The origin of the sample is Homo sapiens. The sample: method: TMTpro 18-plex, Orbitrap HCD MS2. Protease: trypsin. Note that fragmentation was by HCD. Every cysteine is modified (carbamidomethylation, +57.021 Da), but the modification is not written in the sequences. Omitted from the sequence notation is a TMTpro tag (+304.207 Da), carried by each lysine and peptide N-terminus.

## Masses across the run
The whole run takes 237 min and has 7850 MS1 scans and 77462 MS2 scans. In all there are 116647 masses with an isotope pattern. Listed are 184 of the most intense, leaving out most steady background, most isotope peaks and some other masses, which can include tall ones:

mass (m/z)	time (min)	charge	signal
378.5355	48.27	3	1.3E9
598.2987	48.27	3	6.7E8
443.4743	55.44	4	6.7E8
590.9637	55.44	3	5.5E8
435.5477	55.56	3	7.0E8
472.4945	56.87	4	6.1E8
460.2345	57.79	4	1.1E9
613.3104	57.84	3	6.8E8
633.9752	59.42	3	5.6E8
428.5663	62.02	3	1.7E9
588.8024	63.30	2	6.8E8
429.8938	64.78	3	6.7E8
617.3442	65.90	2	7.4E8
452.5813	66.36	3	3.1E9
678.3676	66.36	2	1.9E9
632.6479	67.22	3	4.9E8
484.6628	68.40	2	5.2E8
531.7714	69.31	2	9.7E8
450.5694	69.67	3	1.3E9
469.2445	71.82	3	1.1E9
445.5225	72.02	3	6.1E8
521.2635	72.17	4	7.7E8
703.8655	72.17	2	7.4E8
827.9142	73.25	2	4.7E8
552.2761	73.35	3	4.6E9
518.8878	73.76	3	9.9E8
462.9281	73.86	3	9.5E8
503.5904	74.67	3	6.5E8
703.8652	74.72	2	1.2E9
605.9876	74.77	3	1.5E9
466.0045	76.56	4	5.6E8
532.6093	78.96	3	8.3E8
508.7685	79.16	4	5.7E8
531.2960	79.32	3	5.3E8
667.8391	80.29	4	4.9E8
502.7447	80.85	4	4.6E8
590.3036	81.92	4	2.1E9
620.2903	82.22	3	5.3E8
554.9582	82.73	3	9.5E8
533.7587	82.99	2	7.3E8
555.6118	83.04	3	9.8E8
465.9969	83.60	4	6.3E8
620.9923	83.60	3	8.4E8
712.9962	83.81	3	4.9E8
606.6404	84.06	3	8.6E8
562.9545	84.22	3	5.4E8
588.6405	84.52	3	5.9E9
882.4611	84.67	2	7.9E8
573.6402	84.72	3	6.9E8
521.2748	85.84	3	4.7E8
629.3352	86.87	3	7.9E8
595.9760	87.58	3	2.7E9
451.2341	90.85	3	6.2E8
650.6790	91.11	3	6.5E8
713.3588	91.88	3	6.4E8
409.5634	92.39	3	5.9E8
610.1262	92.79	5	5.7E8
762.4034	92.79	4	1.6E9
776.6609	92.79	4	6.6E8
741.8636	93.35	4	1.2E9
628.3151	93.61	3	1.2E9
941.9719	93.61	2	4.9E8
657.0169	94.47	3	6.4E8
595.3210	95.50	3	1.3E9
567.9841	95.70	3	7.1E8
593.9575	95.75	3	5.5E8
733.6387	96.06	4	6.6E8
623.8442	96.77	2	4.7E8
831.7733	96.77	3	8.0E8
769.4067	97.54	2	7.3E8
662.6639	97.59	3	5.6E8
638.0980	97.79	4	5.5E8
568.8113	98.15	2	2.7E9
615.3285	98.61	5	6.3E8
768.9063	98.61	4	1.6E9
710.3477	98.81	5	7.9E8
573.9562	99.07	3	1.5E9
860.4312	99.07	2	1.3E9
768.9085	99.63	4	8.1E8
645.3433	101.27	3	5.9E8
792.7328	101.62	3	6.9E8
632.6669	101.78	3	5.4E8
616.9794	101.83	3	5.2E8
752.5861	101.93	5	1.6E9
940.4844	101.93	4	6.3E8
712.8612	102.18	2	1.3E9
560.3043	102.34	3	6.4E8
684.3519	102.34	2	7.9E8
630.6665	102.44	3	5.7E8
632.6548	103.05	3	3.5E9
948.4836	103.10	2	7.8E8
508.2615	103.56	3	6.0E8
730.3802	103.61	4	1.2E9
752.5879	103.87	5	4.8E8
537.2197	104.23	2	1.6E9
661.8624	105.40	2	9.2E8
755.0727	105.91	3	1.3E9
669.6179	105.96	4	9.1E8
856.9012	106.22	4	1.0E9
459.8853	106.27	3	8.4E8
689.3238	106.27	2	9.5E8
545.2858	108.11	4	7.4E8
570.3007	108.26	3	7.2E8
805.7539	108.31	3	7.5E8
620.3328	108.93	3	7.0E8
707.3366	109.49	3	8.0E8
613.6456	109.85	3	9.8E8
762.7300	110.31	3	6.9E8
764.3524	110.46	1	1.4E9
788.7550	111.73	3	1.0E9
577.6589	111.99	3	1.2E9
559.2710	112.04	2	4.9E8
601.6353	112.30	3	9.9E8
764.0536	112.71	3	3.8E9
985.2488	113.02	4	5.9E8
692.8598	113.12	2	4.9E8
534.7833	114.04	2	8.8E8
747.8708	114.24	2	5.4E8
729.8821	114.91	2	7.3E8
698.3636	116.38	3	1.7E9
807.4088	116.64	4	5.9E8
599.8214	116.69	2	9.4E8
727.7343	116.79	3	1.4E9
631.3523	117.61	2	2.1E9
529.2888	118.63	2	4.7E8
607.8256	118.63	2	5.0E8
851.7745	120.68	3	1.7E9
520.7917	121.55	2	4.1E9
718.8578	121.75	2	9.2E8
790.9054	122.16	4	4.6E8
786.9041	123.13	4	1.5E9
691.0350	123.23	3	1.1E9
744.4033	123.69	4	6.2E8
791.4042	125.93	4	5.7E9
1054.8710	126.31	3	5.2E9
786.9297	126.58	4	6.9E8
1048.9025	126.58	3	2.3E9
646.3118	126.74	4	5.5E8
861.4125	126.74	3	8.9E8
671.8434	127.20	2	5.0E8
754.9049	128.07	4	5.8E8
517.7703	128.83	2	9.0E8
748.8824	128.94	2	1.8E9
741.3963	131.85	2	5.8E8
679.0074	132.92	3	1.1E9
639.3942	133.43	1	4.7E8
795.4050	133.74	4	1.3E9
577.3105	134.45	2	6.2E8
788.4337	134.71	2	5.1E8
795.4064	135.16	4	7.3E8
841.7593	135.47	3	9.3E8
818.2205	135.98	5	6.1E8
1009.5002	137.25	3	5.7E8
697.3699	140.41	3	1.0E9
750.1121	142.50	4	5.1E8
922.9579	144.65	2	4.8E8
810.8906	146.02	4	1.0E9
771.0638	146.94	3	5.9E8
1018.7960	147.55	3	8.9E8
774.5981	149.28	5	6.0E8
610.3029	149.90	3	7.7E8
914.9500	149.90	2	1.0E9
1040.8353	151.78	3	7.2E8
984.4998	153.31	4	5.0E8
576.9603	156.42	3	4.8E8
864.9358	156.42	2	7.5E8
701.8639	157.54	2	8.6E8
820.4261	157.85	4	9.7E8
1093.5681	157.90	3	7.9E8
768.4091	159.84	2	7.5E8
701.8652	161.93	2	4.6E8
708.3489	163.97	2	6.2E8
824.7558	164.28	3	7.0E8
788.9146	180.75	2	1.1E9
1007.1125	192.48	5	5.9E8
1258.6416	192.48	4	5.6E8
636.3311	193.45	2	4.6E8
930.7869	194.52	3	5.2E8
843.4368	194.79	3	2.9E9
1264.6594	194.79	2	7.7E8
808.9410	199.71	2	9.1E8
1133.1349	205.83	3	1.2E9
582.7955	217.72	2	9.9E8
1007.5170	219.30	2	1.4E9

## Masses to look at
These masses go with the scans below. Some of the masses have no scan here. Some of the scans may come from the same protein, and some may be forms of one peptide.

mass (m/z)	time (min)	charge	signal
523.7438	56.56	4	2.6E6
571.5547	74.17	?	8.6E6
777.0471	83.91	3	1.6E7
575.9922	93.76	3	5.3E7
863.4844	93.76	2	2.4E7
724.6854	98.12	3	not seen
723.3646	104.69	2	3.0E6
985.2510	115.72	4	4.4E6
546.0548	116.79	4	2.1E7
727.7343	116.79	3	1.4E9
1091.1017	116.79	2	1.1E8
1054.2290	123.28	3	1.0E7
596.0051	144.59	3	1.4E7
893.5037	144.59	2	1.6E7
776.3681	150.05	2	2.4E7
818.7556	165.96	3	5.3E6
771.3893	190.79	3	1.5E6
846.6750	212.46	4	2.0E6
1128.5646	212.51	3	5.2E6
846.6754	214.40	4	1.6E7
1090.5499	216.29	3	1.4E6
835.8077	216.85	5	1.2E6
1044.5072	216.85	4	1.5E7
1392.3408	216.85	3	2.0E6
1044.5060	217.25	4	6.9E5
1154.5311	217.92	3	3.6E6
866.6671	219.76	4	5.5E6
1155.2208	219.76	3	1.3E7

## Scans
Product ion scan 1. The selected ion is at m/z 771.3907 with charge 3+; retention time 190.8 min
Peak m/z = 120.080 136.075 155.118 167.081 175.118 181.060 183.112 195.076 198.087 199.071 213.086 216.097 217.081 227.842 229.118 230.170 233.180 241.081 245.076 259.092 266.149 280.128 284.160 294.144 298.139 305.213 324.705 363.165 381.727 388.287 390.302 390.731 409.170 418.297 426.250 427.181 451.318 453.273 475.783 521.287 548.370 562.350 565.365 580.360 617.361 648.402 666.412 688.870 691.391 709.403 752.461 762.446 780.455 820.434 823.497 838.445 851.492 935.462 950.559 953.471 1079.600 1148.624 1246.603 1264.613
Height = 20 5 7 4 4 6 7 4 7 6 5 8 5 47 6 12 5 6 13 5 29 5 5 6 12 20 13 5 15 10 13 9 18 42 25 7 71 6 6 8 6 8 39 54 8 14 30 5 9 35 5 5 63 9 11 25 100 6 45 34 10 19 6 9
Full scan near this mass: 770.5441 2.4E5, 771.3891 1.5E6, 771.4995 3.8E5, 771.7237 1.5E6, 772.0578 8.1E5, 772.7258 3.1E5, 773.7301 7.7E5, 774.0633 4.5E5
Peaks accounted for: imm F at 120.080, TN-H2O internal at 198.087, TN internal at 216.097, DE-CO internal at 217.081, VE internal at 229.118, EE-H2O internal at 241.081, DE internal at 245.076, EE internal at 259.092, cleaved tag at 305.213, FTN internal at 363.165, a1 at 390.302, b1 at 418.297, y1 at 451.318, y2-H2O at 562.350, b2 at 565.365, y2 at 580.360, b3-H2O at 648.402, b3 at 666.412, y3-H2O at 691.391, y3 at 709.403, a4 at 752.461, b4-H2O at 762.446, b4 at 780.455, y4-H2O at 820.434, a5 at 823.497, y4 at 838.445, b5 at 851.492, y5-H2O at 935.462, b6 at 950.559, y5 at 953.471, b7 at 1079.600, b8-H3PO4 at 1148.624, b8 at 1246.603, y8-H3PO4 at 1264.613
Match: LFTNAVES[+79.9663]LDEEEK 99%
Source protein: Mis18-binding protein 1 (MIS18BP1, Q6P0N0)

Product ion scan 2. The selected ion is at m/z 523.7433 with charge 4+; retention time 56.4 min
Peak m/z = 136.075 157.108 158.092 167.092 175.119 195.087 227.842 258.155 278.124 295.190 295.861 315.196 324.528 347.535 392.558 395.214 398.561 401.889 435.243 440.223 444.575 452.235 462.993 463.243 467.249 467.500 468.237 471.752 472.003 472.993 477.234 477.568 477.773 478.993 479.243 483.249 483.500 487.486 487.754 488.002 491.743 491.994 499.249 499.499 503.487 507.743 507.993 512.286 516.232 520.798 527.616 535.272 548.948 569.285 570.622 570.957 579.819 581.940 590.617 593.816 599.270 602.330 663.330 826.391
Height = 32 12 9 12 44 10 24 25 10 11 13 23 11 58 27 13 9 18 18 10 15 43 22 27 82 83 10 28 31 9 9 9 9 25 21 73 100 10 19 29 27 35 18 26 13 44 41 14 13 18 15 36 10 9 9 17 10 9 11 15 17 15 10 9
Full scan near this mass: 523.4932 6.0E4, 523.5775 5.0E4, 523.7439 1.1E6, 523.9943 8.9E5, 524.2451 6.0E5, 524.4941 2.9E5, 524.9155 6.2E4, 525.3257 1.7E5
Peaks accounted for: imm Y at 136.075, y1-H2O at 157.108, y1-NH3 at 158.092, y1 at 175.119, y2-CH4SO at 258.155, b2++ at 295.190, b5+++ at 324.528, y3-CH4SO at 395.214, y4-CH4SO at 452.235, b8+++ at 477.234, b8+++ isotope at 477.568, b5-NH3++ at 477.773, precursor-H3PO4++++ at 499.249, precursor-H3PO4++++ isotope at 499.499, precursor-CH4SO++++ at 507.743, precursor-CH4SO++++ isotope at 507.993, y4 at 516.232, b6-H3PO4++ at 520.798, y5-CH4SO at 599.270, b7-H3PO4++ at 602.330
Match: QRPRES[+79.9663]YQM[+15.9949]GHM[+15.9949]R 90%
Source protein: Disintegrin and metalloproteinase domain-containing protein 10 (ADAM10, O14672)

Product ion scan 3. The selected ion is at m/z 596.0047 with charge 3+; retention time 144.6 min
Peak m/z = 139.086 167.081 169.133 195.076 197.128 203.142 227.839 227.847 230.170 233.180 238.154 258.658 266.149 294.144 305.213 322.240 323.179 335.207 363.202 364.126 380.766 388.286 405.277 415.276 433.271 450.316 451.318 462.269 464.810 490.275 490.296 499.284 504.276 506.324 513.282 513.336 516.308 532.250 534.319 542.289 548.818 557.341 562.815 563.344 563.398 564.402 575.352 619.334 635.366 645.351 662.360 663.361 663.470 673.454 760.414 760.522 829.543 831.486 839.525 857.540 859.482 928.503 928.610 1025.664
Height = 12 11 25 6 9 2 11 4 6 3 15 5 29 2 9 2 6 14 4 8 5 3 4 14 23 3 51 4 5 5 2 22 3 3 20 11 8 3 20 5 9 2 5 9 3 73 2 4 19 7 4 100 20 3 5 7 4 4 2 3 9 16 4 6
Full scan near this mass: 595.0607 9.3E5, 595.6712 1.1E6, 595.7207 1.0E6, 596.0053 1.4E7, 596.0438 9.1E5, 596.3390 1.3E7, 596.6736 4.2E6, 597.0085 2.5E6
Peaks accounted for: PV-CO internal at 169.133, PV internal at 197.128, cleaved tag at 305.213, PVS[+79.9663] internal at 364.126, y4++ at 380.766, a1 at 405.277, y5-H3PO4++ at 415.276, b1 at 433.271, y1 at 451.318, y6-H3PO4++ at 464.810, a2 at 506.324, y7-H3PO4++ at 513.336, b2-H2O at 516.308, b2 at 534.319, precursor-H3PO4+++ at 563.344, y2 at 564.402, a3 at 635.366, b3-H2O at 645.351, b3 at 663.361, y3 at 663.470, b4 at 760.414, y4 at 760.522, y5-H3PO4 at 829.543, a5 at 831.486, b5 at 859.482, b6-H3PO4 at 928.503, y6-H3PO4 at 928.610, y7-H3PO4 at 1025.664
Match: QTEPVS[+79.9663]PVLK 99%
Source protein: ZZ-type zinc finger-containing protein 3 (ZZZ3, Q8IYH5)

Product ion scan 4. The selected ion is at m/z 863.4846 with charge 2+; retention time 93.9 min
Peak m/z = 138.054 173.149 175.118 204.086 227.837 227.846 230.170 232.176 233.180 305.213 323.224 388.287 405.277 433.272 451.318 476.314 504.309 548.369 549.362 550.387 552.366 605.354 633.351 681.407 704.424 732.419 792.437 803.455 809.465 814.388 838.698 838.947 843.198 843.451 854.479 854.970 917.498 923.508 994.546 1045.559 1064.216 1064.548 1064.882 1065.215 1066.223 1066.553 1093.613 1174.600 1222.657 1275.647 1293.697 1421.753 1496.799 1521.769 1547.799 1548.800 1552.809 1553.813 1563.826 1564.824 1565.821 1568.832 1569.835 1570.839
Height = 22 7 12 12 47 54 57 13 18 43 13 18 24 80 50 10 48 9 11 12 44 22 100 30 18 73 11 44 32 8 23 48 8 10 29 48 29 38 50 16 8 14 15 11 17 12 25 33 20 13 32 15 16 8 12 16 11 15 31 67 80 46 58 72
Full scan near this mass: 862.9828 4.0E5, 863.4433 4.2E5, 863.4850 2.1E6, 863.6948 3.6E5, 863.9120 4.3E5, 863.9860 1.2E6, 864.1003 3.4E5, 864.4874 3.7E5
Peaks accounted for: cleaved tag at 305.213, a1 at 405.277, b1 at 433.272, y1 at 451.318, a2 at 476.314, b2 at 504.309, y2 at 552.366, a3 at 605.354, b3 at 633.351, y3 at 681.407, a4 at 704.424, b4 at 732.419, y4-NH3 at 792.437, b5 at 803.455, y4 at 809.465, precursor-H2O++ at 854.479, precursor-NH3++ at 854.970, b6 at 917.498, y5 at 923.508, y6 at 994.546, b7 at 1045.559, y7 at 1093.613, b8 at 1174.600, y8 at 1222.657, b9 at 1275.647, y9 at 1293.697
Match: QAEVANQETK 99%
Source protein: Non-histone chromosomal protein HMG-14 (HMGN1, P05114)

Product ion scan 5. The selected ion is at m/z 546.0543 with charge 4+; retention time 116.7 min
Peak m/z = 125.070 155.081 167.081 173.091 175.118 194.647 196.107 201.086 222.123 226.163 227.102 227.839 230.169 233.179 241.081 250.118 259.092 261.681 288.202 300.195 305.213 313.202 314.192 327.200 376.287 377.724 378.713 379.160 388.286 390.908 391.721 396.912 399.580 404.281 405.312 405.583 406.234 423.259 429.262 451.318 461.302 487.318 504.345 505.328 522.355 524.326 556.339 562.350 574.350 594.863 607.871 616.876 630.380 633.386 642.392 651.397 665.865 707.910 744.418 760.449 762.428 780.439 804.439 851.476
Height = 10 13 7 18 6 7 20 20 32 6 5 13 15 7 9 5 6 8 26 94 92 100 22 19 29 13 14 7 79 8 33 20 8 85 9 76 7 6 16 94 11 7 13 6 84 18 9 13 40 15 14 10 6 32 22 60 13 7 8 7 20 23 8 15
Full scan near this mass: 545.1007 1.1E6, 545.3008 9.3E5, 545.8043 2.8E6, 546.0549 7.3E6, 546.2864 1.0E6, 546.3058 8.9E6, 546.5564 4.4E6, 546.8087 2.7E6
Peaks accounted for: y1++ at 226.163, y2++ at 261.681, cleaved tag at 305.213, a1 at 376.287, b1 at 404.281, y1 at 451.318, b2-H2O at 487.318, y2-H2O at 504.345, b2 at 505.328, y2 at 522.355, b3-H3PO4 at 574.350, b6-H3PO4++ at 616.876, y3-H2O at 633.386, y6++ at 642.392, y3 at 651.397, b6++ at 665.865, y4-H2O at 762.428, y4 at 780.439, y5 at 851.476
Match: VTS[+79.9663]PEKAEEAK 98%
Source protein: cAMP-regulated phosphoprotein 19 (ARPP19, P56211)

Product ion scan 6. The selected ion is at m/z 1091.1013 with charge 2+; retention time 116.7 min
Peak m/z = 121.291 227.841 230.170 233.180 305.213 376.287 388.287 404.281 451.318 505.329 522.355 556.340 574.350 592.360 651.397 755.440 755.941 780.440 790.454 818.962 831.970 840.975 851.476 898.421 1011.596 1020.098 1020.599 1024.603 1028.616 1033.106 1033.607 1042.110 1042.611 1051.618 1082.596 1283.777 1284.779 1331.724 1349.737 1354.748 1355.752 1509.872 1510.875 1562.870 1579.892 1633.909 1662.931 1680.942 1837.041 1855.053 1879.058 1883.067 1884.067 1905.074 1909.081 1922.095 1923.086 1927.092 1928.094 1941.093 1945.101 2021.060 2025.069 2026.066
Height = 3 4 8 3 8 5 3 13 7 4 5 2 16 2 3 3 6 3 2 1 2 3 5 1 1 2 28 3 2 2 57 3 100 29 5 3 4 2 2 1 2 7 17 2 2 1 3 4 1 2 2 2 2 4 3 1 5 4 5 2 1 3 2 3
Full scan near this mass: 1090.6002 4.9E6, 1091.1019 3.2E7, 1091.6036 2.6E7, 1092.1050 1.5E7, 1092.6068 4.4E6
The same neutral mass as scan 5, at another charge and at about the same time. Shared peaks include scan 5's b1, b2, y1, y2, y3, y4 and y5.
Peaks accounted for: cleaved tag at 305.213, a1 at 376.287, b1 at 404.281, y1 at 451.318, b2 at 505.329, y2 at 522.355, b3-H3PO4 at 574.350, y3 at 651.397, y8++ at 755.440, y4 at 780.440, y5 at 851.476, b5 at 898.421, precursor-H3PO4++ at 1042.110, precursor-NH3++ at 1082.596, y6 at 1283.777, y6 isotope at 1284.779, y8 at 1509.872
Match: VTS[+79.9663]PEKAEEAK 98%
Source protein: cAMP-regulated phosphoprotein 19 (ARPP19, P56211)

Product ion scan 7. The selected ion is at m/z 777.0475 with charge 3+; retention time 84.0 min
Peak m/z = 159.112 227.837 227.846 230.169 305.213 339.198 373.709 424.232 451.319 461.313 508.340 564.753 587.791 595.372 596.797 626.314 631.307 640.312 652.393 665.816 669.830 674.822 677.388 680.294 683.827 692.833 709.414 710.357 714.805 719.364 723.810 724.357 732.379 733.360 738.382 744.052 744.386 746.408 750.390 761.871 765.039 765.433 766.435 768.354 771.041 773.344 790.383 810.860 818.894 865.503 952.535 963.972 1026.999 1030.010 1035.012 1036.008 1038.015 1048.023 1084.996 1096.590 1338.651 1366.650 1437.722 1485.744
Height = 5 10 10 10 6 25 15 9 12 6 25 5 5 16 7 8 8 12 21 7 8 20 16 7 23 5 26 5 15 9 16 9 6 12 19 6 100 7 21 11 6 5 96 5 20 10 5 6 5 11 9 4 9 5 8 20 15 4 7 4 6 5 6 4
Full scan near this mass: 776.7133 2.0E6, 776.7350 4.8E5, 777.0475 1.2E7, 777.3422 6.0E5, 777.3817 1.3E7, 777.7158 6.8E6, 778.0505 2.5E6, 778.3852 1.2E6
Peaks accounted for: cleaved tag at 305.213, b4-H3PO4++ at 373.709, b5-H3PO4++ at 424.232, y1 at 451.319, b1 at 461.313, y2 at 508.340, b8-H2O++ at 564.753, y3 at 595.372, b10-H3PO4++ at 596.797, b11-H3PO4++ at 640.312, y4 at 652.393, b11-H2O++ at 680.294, b12-H3PO4++ at 683.827, y5 at 709.414, b12-H2O++ at 723.810, b13-H3PO4++ at 733.360, precursor-H3PO4+++ at 744.386, b4-H3PO4 at 746.408, b14-H3PO4++ at 761.871, y6 at 766.435, precursor-H2O+++ at 771.041, b13-H2O++ at 773.344, b15-H3PO4++ at 790.383, b14++ at 810.860, b16-H3PO4++ at 818.894, y7 at 865.503, y8 at 952.535, y10 at 1096.590, b12-H3PO4 at 1366.650, y15 at 1485.744
Match: RT[+79.9663]N[+0.9840]STGGSSGSSVGGGSGK 90%
Source protein: ELKS/Rab6-interacting/CAST family member 1 (ERC1, Q8IUD2)

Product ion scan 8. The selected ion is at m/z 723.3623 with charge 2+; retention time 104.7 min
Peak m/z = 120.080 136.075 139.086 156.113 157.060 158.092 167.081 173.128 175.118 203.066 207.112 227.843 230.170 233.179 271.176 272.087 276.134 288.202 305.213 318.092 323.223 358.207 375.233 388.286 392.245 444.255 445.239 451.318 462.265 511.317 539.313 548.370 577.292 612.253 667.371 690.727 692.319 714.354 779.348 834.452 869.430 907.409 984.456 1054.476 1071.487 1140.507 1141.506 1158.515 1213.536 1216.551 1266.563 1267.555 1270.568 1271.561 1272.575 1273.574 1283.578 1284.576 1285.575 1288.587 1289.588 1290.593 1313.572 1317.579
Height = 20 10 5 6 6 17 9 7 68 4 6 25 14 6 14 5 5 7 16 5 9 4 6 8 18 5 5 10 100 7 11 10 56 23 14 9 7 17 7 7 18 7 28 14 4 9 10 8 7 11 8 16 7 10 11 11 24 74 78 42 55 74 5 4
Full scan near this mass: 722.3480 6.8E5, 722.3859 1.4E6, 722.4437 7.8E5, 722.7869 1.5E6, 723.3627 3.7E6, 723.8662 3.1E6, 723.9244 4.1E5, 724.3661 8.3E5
Peaks accounted for: imm F at 120.080, y1-NH3 at 158.092, y1 at 175.118, SD internal at 203.066, y2-NH3 at 271.176, FQ internal at 276.134, y2 at 288.202, cleaved tag at 305.213, SDD internal at 318.092, y3-NH3 at 358.207, y3 at 375.233, b1 at 392.245, y4-H2O at 444.255, y4-NH3 at 445.239, y4 at 462.265, a2 at 511.317, b2 at 539.313, y5 at 577.292, b3 at 667.371, y6 at 692.319, precursor-H2O++ at 714.354, y7 at 779.348, b5 at 869.430, y8 at 907.409, b6 at 984.456, y9 at 1054.476, b7 at 1071.487, b8-H2O at 1140.507, b8-H2O isotope at 1141.506, b8 at 1158.515
Match: SFQSDDSSLR 99%
Source protein: Mis18-binding protein 1 (MIS18BP1, Q6P0N0)

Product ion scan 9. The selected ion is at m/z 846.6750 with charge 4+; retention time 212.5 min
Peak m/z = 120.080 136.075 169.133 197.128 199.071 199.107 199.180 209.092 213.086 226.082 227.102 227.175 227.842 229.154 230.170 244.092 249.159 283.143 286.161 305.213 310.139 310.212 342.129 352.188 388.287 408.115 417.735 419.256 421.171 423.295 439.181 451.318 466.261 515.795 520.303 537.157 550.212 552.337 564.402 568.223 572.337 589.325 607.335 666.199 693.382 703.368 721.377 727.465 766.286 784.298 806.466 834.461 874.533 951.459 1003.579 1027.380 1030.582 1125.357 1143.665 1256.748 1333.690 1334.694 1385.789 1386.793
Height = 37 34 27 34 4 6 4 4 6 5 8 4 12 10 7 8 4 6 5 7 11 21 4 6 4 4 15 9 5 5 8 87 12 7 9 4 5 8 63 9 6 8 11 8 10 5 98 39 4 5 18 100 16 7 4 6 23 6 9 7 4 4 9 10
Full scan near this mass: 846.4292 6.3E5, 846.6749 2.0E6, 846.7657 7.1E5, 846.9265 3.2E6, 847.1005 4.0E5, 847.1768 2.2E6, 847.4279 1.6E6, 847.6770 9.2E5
Peaks accounted for: imm F at 120.080, imm Y at 136.075, PV-CO internal at 169.133, PV internal at 197.128, EP-CO internal at 199.107, IL-CO internal at 199.180, EP-H2O internal at 209.092, EN-H2O internal at 226.082, EP internal at 227.102, IL internal at 227.175, EN internal at 244.092, cleaved tag at 305.213, IPV internal at 310.212, PET[+79.9663] internal at 408.115, b1 at 419.256, IPVI internal at 423.295, y1 at 451.318, b2 at 520.303, EPET[+79.9663] internal at 537.157, PVILE internal at 552.337, y2 at 564.402, b3-H2O at 589.325, b3 at 607.335, PET[+79.9663]EE internal at 666.199, a4 at 693.382, b4-H2O at 703.368, b4 at 721.377, y3 at 727.465, a5 at 806.466, b5 at 834.461, y4 at 874.533, y5 at 1003.579, b7 at 1030.582, b8 at 1143.665, b9 at 1256.748, y8 at 1333.690, y8 isotope at 1334.694, b10 at 1385.789, b10 isotope at 1386.793
Match: NTSNIPVILEPET[+79.9663]EESENEFYIK 70%; NTSNIPVILEPETEES[+79.9663]ENEFYIK 25%
Localization is not certain.
Source protein: Mis18-binding protein 1 (MIS18BP1, Q6P0N0)

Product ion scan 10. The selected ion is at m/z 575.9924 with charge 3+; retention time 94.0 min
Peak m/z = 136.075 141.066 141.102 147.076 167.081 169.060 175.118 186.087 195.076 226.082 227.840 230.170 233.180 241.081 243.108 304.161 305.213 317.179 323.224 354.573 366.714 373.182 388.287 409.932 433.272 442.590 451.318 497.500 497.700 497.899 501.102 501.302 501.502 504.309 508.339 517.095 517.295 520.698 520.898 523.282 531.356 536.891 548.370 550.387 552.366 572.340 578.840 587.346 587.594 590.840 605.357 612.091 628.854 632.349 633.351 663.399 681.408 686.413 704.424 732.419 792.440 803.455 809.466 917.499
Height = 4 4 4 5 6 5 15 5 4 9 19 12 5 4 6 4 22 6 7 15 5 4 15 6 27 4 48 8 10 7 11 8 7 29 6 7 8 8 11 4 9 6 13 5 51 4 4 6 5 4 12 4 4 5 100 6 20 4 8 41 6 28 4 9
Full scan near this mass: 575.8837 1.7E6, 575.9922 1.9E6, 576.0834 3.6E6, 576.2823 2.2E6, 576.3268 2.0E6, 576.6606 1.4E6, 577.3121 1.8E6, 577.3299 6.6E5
The same neutral mass as scan 4, in a different charge state and at about the same time. The peaks in common include that scan's b3, b4, b5, b6, y1, y2, y3 and y4.
Peaks accounted for: AN internal at 186.087, NQ internal at 243.108, cleaved tag at 305.213, b1 at 433.272, y1 at 451.318, b2 at 504.309, y2 at 552.366, a3 at 605.357, b3 at 633.351, y3-H2O at 663.399, y3 at 681.408, a4 at 704.424, b4 at 732.419, y4-NH3 at 792.440, b5 at 803.455, y4 at 809.466, b6 at 917.499
Match: QAEVANQETK 99%
Source protein: Non-histone chromosomal protein HMG-14 (HMGN1, P05114)

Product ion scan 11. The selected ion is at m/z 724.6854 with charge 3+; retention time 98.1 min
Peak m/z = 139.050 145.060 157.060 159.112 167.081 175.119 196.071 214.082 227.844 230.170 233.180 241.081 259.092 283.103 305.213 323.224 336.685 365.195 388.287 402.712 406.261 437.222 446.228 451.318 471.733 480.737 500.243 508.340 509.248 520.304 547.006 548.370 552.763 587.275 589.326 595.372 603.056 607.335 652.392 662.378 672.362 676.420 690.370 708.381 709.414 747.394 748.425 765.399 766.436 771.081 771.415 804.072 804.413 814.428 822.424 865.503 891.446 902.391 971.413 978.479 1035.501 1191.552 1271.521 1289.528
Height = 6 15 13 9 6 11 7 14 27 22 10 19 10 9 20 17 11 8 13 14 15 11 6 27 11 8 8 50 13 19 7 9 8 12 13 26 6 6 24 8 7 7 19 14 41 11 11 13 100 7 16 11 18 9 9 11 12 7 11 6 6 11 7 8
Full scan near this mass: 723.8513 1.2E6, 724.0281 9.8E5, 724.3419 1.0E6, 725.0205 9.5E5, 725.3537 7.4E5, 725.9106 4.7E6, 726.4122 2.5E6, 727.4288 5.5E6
Relative to scan 7, this peptide measures about 157.09 Da lighter. Recurring here: scan 7's y1, y2, y3, y4, y5, y6 and y7.
Peaks accounted for: SG internal at 145.060, cleaved tag at 305.213, b1 at 406.261, y1 at 451.318, y2 at 508.340, b2 at 520.304, b3-H2O at 589.326, y3 at 595.372, b3 at 607.335, y4 at 652.392, b4-H2O at 690.370, b4 at 708.381, y5 at 709.414, b5-H2O at 747.394, y6-H2O at 748.425, b5 at 765.399, y6 at 766.436, b6-H2O at 804.413, b6 at 822.424, y7 at 865.503, b7-H3PO4 at 891.446, b7-H2O at 971.413, b8-H3PO4 at 978.479, b9-H3PO4 at 1035.501, b11-H2O at 1289.528
Match: TNSTGGS[+79.9663]SGSSVGGGSGK 75%; TNST[+79.9663]GGSSGSSVGGGSGK 15%
Localization is not certain.
Source protein: ELKS/Rab6-interacting/CAST family member 1 (ERC1, Q8IUD2)

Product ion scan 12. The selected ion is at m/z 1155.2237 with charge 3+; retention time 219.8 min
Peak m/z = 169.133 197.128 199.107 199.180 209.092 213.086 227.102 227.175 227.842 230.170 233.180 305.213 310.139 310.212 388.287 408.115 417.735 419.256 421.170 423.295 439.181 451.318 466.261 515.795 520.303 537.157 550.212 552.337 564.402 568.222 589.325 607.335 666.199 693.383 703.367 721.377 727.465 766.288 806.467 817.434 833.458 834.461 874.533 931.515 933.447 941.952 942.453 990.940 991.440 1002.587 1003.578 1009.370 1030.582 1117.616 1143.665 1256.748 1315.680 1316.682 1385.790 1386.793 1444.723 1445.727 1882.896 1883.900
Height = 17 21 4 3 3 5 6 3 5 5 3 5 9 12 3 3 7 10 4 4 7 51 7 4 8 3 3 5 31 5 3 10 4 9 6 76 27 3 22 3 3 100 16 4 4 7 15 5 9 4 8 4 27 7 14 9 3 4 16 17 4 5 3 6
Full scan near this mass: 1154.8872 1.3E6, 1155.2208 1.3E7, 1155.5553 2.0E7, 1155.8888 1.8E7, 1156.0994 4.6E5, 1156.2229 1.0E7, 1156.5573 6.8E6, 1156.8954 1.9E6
Peaks accounted for: PV-CO internal at 169.133, PV internal at 197.128, EP-CO internal at 199.107, IL-CO internal at 199.180, EP-H2O internal at 209.092, EP internal at 227.102, IL internal at 227.175, cleaved tag at 305.213, IPV internal at 310.212, PET[+79.9663] internal at 408.115, b1 at 419.256, IPVI internal at 423.295, y1 at 451.318, b2 at 520.303, EPET[+79.9663] internal at 537.157, PVILE internal at 552.337, y2 at 564.402, b3-H2O at 589.325, b3 at 607.335, PET[+79.9663]EE internal at 666.199, a4 at 693.383, b4-H2O at 703.367, b4 at 721.377, y3 at 727.465, a5 at 806.467, b5-NH3 at 817.434, b5 at 834.461, y4 at 874.533, b6 at 931.515, y13-H3PO4++ at 990.940, y13-H3PO4++ isotope at 991.440, a7 at 1002.587, y5 at 1003.578, b7 at 1030.582, y6 at 1117.616, b8 at 1143.665, b9 at 1256.748, y8-H3PO4 at 1315.680, y8-H3PO4 isotope at 1316.682, b10 at 1385.790, b10 isotope at 1386.793, y9-H3PO4 at 1444.723, y9-H3PO4 isotope at 1445.727
Match: NTSNIPVILEPET[+79.9663]EES[+79.9663]ENEFYIK 99%
Source protein: Mis18-binding protein 1 (MIS18BP1, Q6P0N0)

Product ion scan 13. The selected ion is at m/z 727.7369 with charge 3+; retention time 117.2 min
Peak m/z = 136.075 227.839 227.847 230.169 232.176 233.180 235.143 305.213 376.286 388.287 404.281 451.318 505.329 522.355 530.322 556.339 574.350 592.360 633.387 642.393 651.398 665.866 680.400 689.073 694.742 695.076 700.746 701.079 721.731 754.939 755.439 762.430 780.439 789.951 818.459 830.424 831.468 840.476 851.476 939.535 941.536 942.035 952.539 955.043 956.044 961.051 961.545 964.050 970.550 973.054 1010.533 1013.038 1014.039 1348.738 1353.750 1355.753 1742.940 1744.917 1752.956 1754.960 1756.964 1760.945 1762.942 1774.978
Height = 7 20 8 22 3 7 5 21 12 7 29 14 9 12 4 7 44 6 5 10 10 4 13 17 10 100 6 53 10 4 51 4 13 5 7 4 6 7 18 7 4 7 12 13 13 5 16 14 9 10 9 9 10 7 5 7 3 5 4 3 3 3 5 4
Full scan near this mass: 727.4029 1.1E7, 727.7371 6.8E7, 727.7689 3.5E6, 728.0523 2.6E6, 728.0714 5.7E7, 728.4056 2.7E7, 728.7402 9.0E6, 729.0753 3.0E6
Same neutral mass as scan 5, at another charge and at about the same time. The peaks in common include scan 5's b2, b6++, y1, y2, y3, y4, y5 and y6++.
Peaks accounted for: cleaved tag at 305.213, a1 at 376.286, b1 at 404.281, y1 at 451.318, b2 at 505.329, y2 at 522.355, b3-H3PO4 at 574.350, y3-H2O at 633.387, y6++ at 642.393, y3 at 651.398, b6++ at 665.866, precursor-H3PO4+++ at 695.076, precursor-H2O+++ at 721.731, y8++ at 755.439, y4-H2O at 762.430, y4 at 780.439, y9-H3PO4++ at 789.951, b9++ at 830.424, y10-H3PO4++ at 840.476, y5 at 851.476
Match: VTS[+79.9663]PEKAEEAK 99%
Source protein: cAMP-regulated phosphoprotein 19 (ARPP19, P56211)

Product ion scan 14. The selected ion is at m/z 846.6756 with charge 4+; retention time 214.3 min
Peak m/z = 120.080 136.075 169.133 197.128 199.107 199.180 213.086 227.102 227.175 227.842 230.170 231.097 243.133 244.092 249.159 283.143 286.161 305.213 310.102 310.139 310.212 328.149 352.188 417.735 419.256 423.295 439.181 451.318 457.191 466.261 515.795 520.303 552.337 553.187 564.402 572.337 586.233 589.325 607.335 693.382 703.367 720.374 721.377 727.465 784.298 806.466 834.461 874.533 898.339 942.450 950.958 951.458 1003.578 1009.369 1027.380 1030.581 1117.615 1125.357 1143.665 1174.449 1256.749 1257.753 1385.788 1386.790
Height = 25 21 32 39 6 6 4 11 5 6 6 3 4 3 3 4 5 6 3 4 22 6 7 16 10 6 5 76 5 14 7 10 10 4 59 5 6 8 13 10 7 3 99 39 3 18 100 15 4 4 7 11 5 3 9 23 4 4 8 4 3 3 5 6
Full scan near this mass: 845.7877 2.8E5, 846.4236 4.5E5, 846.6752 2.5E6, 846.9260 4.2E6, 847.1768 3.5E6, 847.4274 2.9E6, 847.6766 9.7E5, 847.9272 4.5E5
Against scan 12, the neutral mass is about 79.98 Da lighter. The peaks in common include that scan's b9, b10, y1, y2, y3, y4, y5 and y6.
Peaks accounted for: imm F at 120.080, imm Y at 136.075, PV-CO internal at 169.133, PV internal at 197.128, EP-CO internal at 199.107, IL-CO internal at 199.180, ET-H2O internal at 213.086, EP internal at 227.102, IL internal at 227.175, ET internal at 231.097, LE internal at 243.133, EN internal at 244.092, cleaved tag at 305.213, PET-H2O internal at 310.139, IPV internal at 310.212, PET internal at 328.149, b1 at 419.256, IPVI internal at 423.295, y1 at 451.318, EPET internal at 457.191, b2 at 520.303, PVILE internal at 552.337, y2 at 564.402, PETEE internal at 586.233, b3-H2O at 589.325, b3 at 607.335, a4 at 693.382, b4-H2O at 703.367, b4 at 721.377, y3 at 727.465, a5 at 806.466, b5 at 834.461, y4 at 874.533, y13-H3PO4++ at 950.958, y13-H3PO4++ isotope at 951.458, y5 at 1003.578, b7 at 1030.581, y6 at 1117.615, b8 at 1143.665, b9 at 1256.749, b9 isotope at 1257.753, b10 at 1385.788, b10 isotope at 1386.790
Match: NTSNIPVILEPETEES[+79.9663]ENEFYIK 65%; NTSNIPVILEPET[+79.9663]EESENEFYIK 35%
Localization is not certain.
Source protein: Mis18-binding protein 1 (MIS18BP1, Q6P0N0)

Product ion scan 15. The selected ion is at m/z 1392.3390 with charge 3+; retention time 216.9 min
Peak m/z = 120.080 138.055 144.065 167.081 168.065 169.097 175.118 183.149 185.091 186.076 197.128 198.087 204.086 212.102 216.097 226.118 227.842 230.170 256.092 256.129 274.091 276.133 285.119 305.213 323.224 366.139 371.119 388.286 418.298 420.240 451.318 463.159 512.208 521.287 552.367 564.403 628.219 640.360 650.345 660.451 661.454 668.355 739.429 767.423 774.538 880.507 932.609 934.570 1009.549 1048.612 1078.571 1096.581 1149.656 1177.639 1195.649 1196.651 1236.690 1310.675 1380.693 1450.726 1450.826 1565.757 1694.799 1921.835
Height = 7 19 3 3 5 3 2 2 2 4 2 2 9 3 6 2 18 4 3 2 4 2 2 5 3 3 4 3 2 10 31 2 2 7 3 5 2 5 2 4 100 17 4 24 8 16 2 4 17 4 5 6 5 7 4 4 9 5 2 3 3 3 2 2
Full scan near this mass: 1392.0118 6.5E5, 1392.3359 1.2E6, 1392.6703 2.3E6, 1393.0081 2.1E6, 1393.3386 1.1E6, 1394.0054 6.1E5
Peaks accounted for: imm F at 120.080, NT-H2O internal at 198.087, NT internal at 216.097, QF internal at 276.133, cleaved tag at 305.213, b1 at 420.240, y1 at 451.318, STNC internal at 463.159, b2 at 521.287, y2 at 564.403, a3 at 640.360, b3-H2O at 650.345, y3 at 661.454, b3 at 668.355, a4 at 739.429, b4 at 767.423, y4 at 774.538, b5 at 880.507, y5 at 934.570, b6 at 1009.549, y6 at 1048.612, b7-H2O at 1078.571, b7 at 1096.581, y7 at 1149.656, b8-H2O at 1177.639, b8 at 1195.649, b8 isotope at 1196.651, y8 at 1236.690, b9 at 1310.675, b11-H3PO4 at 1450.726, y10 at 1450.826, b12-H3PO4 at 1565.757, b13-H3PO4 at 1694.799
Match: DTFVLESVDS[+79.9663]ADEQFQNTNAETLSTNCIPIK 95%
Source protein: Mis18-binding protein 1 (MIS18BP1, Q6P0N0)

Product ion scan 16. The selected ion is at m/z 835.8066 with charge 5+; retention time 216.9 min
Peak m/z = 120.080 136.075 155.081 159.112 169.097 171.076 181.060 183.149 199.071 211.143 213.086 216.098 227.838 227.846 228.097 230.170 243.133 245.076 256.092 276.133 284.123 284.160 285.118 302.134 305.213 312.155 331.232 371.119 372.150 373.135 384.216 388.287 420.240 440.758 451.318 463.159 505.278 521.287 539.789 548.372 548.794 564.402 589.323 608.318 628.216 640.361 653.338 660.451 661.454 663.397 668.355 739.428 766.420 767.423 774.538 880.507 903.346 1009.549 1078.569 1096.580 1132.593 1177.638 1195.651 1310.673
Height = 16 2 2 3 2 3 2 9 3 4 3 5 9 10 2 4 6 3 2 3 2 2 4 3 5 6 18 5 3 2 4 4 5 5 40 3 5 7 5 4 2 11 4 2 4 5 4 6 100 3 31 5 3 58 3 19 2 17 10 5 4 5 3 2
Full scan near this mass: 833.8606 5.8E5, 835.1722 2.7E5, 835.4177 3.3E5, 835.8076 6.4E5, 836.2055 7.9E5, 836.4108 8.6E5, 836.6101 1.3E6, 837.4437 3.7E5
Peaks accounted for: imm F at 120.080, IP-CO internal at 183.149, IP internal at 211.143, NT internal at 216.098, LE internal at 243.133, DE internal at 245.076, QF internal at 276.133, SVD-H2O internal at 284.123, SVD internal at 302.134, cleaved tag at 305.213, y3++ at 331.232, DEQ internal at 373.135, b1 at 420.240, y1 at 451.318, b2 at 521.287, y2 at 564.402, a3 at 640.361, y3 at 661.454, b3 at 668.355, a4 at 739.428, b4 at 767.423, y4 at 774.538, b5 at 880.507, b6 at 1009.549, b7-H2O at 1078.569, b7 at 1096.580, b8-H2O at 1177.638, b8 at 1195.651, b9 at 1310.673
Match: DTFVLESVDSADEQFQNTNAETLS[+79.9663]TNCIPIK 25%; DTFVLESVDS[+79.9663]ADEQFQNTNAETLSTNCIPIK 25%; DTFVLESVDSADEQFQNTNAETLST[+79.9663]NCIPIK 15%; DTFVLESVDSADEQFQNTNAET[+79.9663]LSTNCIPIK 15%
Localization is not certain.
Source protein: Mis18-binding protein 1 (MIS18BP1, Q6P0N0), if the peptide is right

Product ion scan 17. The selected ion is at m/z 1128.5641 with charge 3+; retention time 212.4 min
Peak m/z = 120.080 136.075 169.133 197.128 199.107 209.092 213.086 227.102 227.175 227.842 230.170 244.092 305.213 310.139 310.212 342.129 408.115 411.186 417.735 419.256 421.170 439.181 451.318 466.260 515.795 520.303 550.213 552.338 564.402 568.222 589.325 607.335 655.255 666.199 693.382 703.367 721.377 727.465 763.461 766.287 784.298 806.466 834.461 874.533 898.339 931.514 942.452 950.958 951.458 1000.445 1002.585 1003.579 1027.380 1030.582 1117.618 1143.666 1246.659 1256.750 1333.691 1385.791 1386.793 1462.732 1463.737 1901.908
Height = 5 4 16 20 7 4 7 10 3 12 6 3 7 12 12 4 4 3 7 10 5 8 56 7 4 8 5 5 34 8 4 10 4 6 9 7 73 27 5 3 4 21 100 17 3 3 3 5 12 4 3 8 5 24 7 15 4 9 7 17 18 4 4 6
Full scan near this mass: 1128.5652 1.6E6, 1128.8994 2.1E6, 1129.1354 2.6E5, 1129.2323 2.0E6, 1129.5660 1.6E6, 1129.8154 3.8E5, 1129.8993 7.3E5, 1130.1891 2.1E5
Compared with scan 12, this peptide measures about 79.98 Da lighter. The peaks in common include scan 12's b9, b10, y1, y2, y3, y4, y5 and y6.
Peaks accounted for: imm F at 120.080, imm Y at 136.075, PV-CO internal at 169.133, PV internal at 197.128, EP-CO internal at 199.107, EP-H2O internal at 209.092, EP internal at 227.102, IL internal at 227.175, EN internal at 244.092, cleaved tag at 305.213, IPV internal at 310.212, PET[+79.9663] internal at 408.115, b1 at 419.256, y1 at 451.318, b2 at 520.303, PVILE internal at 552.338, y2 at 564.402, b3-H2O at 589.325, b3 at 607.335, PET[+79.9663]EE internal at 666.199, a4 at 693.382, b4-H2O at 703.367, b4 at 721.377, y3 at 727.465, a5 at 806.466, b5 at 834.461, y4 at 874.533, b6 at 931.514, y13-H3PO4++ at 950.958, a7 at 1002.585, y5 at 1003.579, b7 at 1030.582, y6 at 1117.618, b8 at 1143.666, y7 at 1246.659, b9 at 1256.750, y8 at 1333.691, b10 at 1385.791, b10 isotope at 1386.793, y9 at 1462.732, y9 isotope at 1463.737
Match: NTSNIPVILEPET[+79.9663]EESENEFYIK 98%
Source protein: Mis18-binding protein 1 (MIS18BP1, Q6P0N0)

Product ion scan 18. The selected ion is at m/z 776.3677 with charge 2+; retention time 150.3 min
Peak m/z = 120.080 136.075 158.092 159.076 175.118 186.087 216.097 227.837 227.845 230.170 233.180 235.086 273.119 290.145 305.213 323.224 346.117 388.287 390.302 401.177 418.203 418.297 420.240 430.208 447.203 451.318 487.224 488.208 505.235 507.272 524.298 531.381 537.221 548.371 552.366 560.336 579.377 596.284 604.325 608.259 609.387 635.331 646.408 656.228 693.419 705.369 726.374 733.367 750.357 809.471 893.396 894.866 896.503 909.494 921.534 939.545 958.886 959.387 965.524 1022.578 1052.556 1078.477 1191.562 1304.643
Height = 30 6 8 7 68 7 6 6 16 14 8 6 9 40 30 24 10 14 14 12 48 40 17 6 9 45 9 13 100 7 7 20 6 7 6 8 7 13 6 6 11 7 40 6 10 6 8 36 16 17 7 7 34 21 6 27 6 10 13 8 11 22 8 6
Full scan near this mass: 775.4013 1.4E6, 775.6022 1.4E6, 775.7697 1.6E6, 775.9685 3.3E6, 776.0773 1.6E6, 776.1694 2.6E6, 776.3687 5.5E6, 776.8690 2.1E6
Peaks accounted for: no assignments
Match: none found

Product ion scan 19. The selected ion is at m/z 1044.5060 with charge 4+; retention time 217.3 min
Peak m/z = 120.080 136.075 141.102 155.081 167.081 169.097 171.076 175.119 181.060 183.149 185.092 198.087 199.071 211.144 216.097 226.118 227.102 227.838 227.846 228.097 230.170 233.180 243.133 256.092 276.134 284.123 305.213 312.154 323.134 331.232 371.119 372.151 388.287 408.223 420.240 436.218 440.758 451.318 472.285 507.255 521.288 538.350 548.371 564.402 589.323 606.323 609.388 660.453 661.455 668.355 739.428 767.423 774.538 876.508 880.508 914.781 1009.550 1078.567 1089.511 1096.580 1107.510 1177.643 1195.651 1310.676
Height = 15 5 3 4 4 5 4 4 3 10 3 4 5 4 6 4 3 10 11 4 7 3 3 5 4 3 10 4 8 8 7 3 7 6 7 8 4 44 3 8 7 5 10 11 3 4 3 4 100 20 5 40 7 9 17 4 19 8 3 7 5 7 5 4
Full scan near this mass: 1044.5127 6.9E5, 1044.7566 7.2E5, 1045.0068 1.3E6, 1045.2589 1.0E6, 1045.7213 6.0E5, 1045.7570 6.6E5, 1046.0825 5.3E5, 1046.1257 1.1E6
Peaks accounted for: imm F at 120.080, IP-CO internal at 183.149, NT-H2O internal at 198.087, IP internal at 211.144, NT internal at 216.097, LE internal at 243.133, QF internal at 276.134, cleaved tag at 305.213, y3++ at 331.232, b1 at 420.240, y1 at 451.318, b2 at 521.288, y2 at 564.402, y3 at 661.455, b3 at 668.355, a4 at 739.428, b4 at 767.423, y4 at 774.538, b5 at 880.508, b6 at 1009.550, b7-H2O at 1078.567, b7 at 1096.580, b8-H2O at 1177.643, b8 at 1195.651, b9 at 1310.676
Match: DTFVLESVDSADEQFQNTNAETLS[+79.9663]TNCIPIK 25%; DTFVLESVDS[+79.9663]ADEQFQNTNAETLSTNCIPIK 25%; DTFVLESVDSADEQFQNTNAETLST[+79.9663]NCIPIK 15%; DTFVLESVDSADEQFQNTNAET[+79.9663]LSTNCIPIK 15%
Localization is not certain.
Source protein: Mis18-binding protein 1 (MIS18BP1, Q6P0N0), if the peptide is right

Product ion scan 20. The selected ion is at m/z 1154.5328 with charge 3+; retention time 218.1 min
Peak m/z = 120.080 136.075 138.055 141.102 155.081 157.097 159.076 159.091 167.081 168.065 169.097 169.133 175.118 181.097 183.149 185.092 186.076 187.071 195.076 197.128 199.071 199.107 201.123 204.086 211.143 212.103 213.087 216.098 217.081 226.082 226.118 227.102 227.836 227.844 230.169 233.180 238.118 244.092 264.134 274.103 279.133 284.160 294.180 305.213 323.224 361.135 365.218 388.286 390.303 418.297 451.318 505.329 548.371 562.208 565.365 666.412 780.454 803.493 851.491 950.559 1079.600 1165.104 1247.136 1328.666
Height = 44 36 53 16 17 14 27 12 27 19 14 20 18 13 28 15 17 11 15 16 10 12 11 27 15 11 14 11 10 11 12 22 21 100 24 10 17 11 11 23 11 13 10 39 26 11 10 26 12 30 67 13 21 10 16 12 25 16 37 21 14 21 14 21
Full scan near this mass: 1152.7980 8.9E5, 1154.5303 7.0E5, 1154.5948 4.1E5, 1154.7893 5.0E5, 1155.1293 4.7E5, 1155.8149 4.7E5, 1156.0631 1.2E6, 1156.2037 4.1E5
Relative to scan 1, this peptide measures about 1149.43 Da heavier. The peaks in common include scan 1's b1, b2, b3, b4, b5, b6 and b7.
Peaks accounted for: imm F at 120.080, imm Y at 136.075, y2-H3PO4 at 159.076, y3-H3PO4 at 274.103, cleaved tag at 305.213, y4-H3PO4 at 361.135, a1 at 390.303, b1 at 418.297, y6-H3PO4 at 562.208, b2 at 565.365, b3 at 666.412, b4 at 780.454, b5 at 851.491, b6 at 950.559, b7 at 1079.600, b15++ at 1165.104
Match: LFTNAVESLDEEEKDYYFSNSDS[+79.9663]A 55%; LFTNAVESLDEEEKDYYFS[+79.9663]NSDSA 20%; LFTNAVESLDEEEKDYYFSNS[+79.9663]DSA 15%; LFTNAVES[+79.9663]LDEEEKDYYFSNSDSA 5%
Localization is not certain.
Source protein: Mis18-binding protein 1 (MIS18BP1, Q6P0N0)

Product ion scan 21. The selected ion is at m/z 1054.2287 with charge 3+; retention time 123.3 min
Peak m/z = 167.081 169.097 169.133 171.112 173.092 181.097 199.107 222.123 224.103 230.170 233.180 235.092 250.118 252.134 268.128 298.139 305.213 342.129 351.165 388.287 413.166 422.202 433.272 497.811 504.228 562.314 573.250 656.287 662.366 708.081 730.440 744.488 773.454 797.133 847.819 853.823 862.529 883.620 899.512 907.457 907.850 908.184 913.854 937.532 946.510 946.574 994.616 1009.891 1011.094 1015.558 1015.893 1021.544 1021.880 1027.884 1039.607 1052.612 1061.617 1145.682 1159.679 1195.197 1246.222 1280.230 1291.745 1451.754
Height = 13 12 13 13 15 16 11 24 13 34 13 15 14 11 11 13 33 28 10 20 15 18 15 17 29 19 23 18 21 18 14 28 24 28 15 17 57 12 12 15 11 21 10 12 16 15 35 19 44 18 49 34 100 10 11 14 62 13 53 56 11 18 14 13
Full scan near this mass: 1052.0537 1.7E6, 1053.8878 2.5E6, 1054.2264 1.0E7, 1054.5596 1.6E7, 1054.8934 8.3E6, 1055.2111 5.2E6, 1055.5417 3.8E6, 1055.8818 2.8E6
Peaks accounted for: y2 at 235.092, PAE internal at 298.139, cleaved tag at 305.213, b1 at 433.272, b3++ at 497.811, y5 at 504.228, b2 at 562.314, y6-H3PO4 at 573.250, EKPA internal at 730.440, b7++ at 862.529, b9++ at 946.574, b3 at 994.616, b10++ at 1011.094, b11-H2O++ at 1052.612, b11++ at 1061.617, b5-NH3 at 1145.682, b13++ at 1159.679, b14++ at 1195.197, b16-H3PO4++ at 1280.230, b6 at 1291.745
Match: QEKPAEKPAETPVATS[+79.9663]PTATD 95%; QEKPAEKPAETPVAT[+79.9663]SPTATD 5%
Localization is not certain.
Source protein: UV excision repair protein RAD23 homolog B (RAD23B, P54727)

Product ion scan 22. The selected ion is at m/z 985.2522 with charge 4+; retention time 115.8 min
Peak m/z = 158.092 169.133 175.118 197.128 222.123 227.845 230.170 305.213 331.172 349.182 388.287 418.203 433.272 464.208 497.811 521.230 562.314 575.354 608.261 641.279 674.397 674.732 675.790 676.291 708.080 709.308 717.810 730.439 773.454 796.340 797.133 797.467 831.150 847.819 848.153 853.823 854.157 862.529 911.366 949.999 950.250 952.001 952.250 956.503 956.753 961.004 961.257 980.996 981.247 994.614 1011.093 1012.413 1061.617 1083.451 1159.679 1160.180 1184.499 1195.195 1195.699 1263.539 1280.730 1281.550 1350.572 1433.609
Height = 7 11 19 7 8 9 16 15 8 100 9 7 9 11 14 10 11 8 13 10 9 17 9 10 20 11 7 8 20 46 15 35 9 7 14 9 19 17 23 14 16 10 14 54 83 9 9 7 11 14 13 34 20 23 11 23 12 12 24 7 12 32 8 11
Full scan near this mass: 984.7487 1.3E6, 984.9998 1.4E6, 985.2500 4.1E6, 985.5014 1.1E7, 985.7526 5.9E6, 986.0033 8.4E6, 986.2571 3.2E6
Against scan 21, the neutral mass is about 777.32 Da heavier. Shared peaks include scan 21's b2, b3, b3++, b7++, b10++, b11++, b13++ and b14++. Shifted by that mass: that scan's y2 to 1012.413 (y10 here), y5 to 1281.550 (y13 here).
Peaks accounted for: y1-NH3 at 158.092, PV-CO internal at 169.133, y1 at 175.118, PV internal at 197.128, cleaved tag at 305.213, y3-H2O at 331.172, y3 at 349.182, b1 at 433.272, y4 at 464.208, b3++ at 497.811, y5 at 521.230, b2 at 562.314, b7+++ at 575.354, y6 at 608.261, y13++ at 641.279, b10+++ at 674.397, b10+++ isotope at 674.732, y14-H3PO4++ at 675.790, y14-H3PO4++ isotope at 676.291, b11+++ at 708.080, y7 at 709.308, EKPA internal at 730.439, b13+++ at 773.454, y8 at 796.340, b14+++ at 797.133, b14+++ isotope at 797.467, b7++ at 862.529, y9 at 911.366, precursor-NH3++++ at 980.996, precursor-NH3++++ isotope at 981.247, b3 at 994.614, b10++ at 1011.093, y10 at 1012.413, b11++ at 1061.617, y11 at 1083.451, b13++ at 1159.679, b13++ isotope at 1160.180, y12 at 1184.499, b14++ at 1195.195, b14++ isotope at 1195.699, y13-H2O at 1263.539, y13 at 1281.550, y14-H3PO4 at 1350.572
Match: QEKPAEKPAETPVATS[+79.9663]PTATDSTSGDSSR 99%
Source protein: UV excision repair protein RAD23 homolog B (RAD23B, P54727)

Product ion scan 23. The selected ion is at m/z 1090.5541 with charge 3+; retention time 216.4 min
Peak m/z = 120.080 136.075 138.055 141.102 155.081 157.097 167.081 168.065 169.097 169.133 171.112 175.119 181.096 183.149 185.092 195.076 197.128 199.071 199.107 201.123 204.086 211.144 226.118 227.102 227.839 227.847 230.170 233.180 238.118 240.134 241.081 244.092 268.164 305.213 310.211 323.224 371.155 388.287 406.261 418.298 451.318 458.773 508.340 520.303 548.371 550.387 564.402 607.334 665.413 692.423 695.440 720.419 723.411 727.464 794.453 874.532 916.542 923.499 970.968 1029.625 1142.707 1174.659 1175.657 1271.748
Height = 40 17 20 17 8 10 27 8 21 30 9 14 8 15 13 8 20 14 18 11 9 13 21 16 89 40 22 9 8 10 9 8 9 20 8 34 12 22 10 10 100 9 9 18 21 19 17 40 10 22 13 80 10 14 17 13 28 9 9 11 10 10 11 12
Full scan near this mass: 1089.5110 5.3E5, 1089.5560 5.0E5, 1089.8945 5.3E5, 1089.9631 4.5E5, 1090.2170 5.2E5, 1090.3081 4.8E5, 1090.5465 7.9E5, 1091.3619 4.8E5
Compared with scan 17, the neutral mass is about 114.03 Da lighter. Shared peaks include that scan's y1, y2, y3 and y4. Shifted by that mass: scan 17's b4 to 607.334 (b3 here), b5 to 720.419 (b4 here), b7 to 916.542 (b6 here), b8 to 1029.625 (b7 here), b9 to 1142.707 (b8 here).
Peaks accounted for: imm F at 120.080, imm Y at 136.075, cleaved tag at 305.213, IPV internal at 310.211, b1 at 406.261, y1 at 451.318, y2 at 564.402, b3 at 607.334, a4 at 692.423, b4 at 720.419, y3 at 727.464, y4 at 874.532, b6 at 916.542, b7 at 1029.625, b8 at 1142.707, b9 at 1271.748
Match: TSNIPVILEPETEES[+79.9663]ENEFYIK 70%; TSNIPVILEPET[+79.9663]EESENEFYIK 30%
Localization is not certain.
Source protein: Mis18-binding protein 1 (MIS18BP1, Q6P0N0)

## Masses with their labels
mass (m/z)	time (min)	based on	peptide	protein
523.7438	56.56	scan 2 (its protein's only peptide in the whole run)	QRPRES[+79.9663]YQM[+15.9949]GHM[+15.9949]R	ADAM10 (rests on one peptide)
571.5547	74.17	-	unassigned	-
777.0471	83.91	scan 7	RT[+79.9663]N[+0.9840]STGGSSGSSVGGGSGK	ERC1
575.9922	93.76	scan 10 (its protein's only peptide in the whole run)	QAEVANQETK	HMGN1 (rests on one peptide)
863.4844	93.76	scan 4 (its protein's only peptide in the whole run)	QAEVANQETK	HMGN1 (rests on one peptide)
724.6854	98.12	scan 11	TNSTGGS[+79.9663]SGSSVGGGSGK (site uncertain)	ERC1
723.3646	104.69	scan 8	SFQSDDSSLR	MIS18BP1
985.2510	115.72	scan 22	QEKPAEKPAETPVATS[+79.9663]PTATDSTSGDSSR	RAD23B
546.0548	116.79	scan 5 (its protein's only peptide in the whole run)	VTS[+79.9663]PEKAEEAK	ARPP19 (rests on one peptide)
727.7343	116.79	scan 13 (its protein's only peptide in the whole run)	VTS[+79.9663]PEKAEEAK	ARPP19 (rests on one peptide)
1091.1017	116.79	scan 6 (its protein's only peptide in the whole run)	VTS[+79.9663]PEKAEEAK	ARPP19 (rests on one peptide)
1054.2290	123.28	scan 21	QEKPAEKPAETPVATS[+79.9663]PTATD (site uncertain)	RAD23B
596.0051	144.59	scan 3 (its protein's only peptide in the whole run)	QTEPVS[+79.9663]PVLK	ZZZ3 (rests on one peptide)
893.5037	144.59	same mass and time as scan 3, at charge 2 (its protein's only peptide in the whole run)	QTEPVS[+79.9663]PVLK	ZZZ3 (rests on one peptide)
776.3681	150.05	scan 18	unassigned	-
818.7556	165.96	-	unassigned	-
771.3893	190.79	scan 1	LFTNAVES[+79.9663]LDEEEK	MIS18BP1
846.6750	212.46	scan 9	NTSNIPVILEPET[+79.9663]EESENEFYIK (site uncertain)	MIS18BP1
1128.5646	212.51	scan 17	NTSNIPVILEPET[+79.9663]EESENEFYIK	MIS18BP1
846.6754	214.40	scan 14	NTSNIPVILEPETEES[+79.9663]ENEFYIK (site uncertain)	MIS18BP1
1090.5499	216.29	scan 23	TSNIPVILEPETEES[+79.9663]ENEFYIK (site uncertain)	MIS18BP1
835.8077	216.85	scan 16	DTFVLESVDSADEQFQNTNAETLS[+79.9663]TNCIPIK (only a guess)	MIS18BP1, if the peptide is right
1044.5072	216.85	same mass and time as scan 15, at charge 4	DTFVLESVDS[+79.9663]ADEQFQNTNAETLSTNCIPIK	MIS18BP1
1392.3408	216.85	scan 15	DTFVLESVDS[+79.9663]ADEQFQNTNAETLSTNCIPIK	MIS18BP1
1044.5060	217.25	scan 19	DTFVLESVDSADEQFQNTNAETLS[+79.9663]TNCIPIK (only a guess)	MIS18BP1, if the peptide is right
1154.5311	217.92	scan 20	LFTNAVESLDEEEKDYYFSNSDS[+79.9663]A (site uncertain)	MIS18BP1
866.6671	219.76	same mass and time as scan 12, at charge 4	NTSNIPVILEPET[+79.9663]EES[+79.9663]ENEFYIK	MIS18BP1
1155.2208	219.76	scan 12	NTSNIPVILEPET[+79.9663]EES[+79.9663]ENEFYIK	MIS18BP1

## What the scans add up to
- Scans 1, 8, 9, 12, 14, 15, 17, 20 and 23: 6 peptides of Mis18-binding protein 1 (MIS18BP1, Q6P0N0). These scans cover residues 172-181, 266-296, 809-831 and 1109-1132 of its 1132 residues. Scans 16 and 19 may belong here too.
- Scans 7 and 11: 2 peptides of ELKS/Rab6-interacting/CAST family member 1 (ERC1, Q8IUD2). These scans cover residues 34-52 of its 1116 residues.
- Scans 21 and 22: 2 peptides of UV excision repair protein RAD23 homolog B (RAD23B, P54727). These scans cover residues 145-173 of its 409 residues.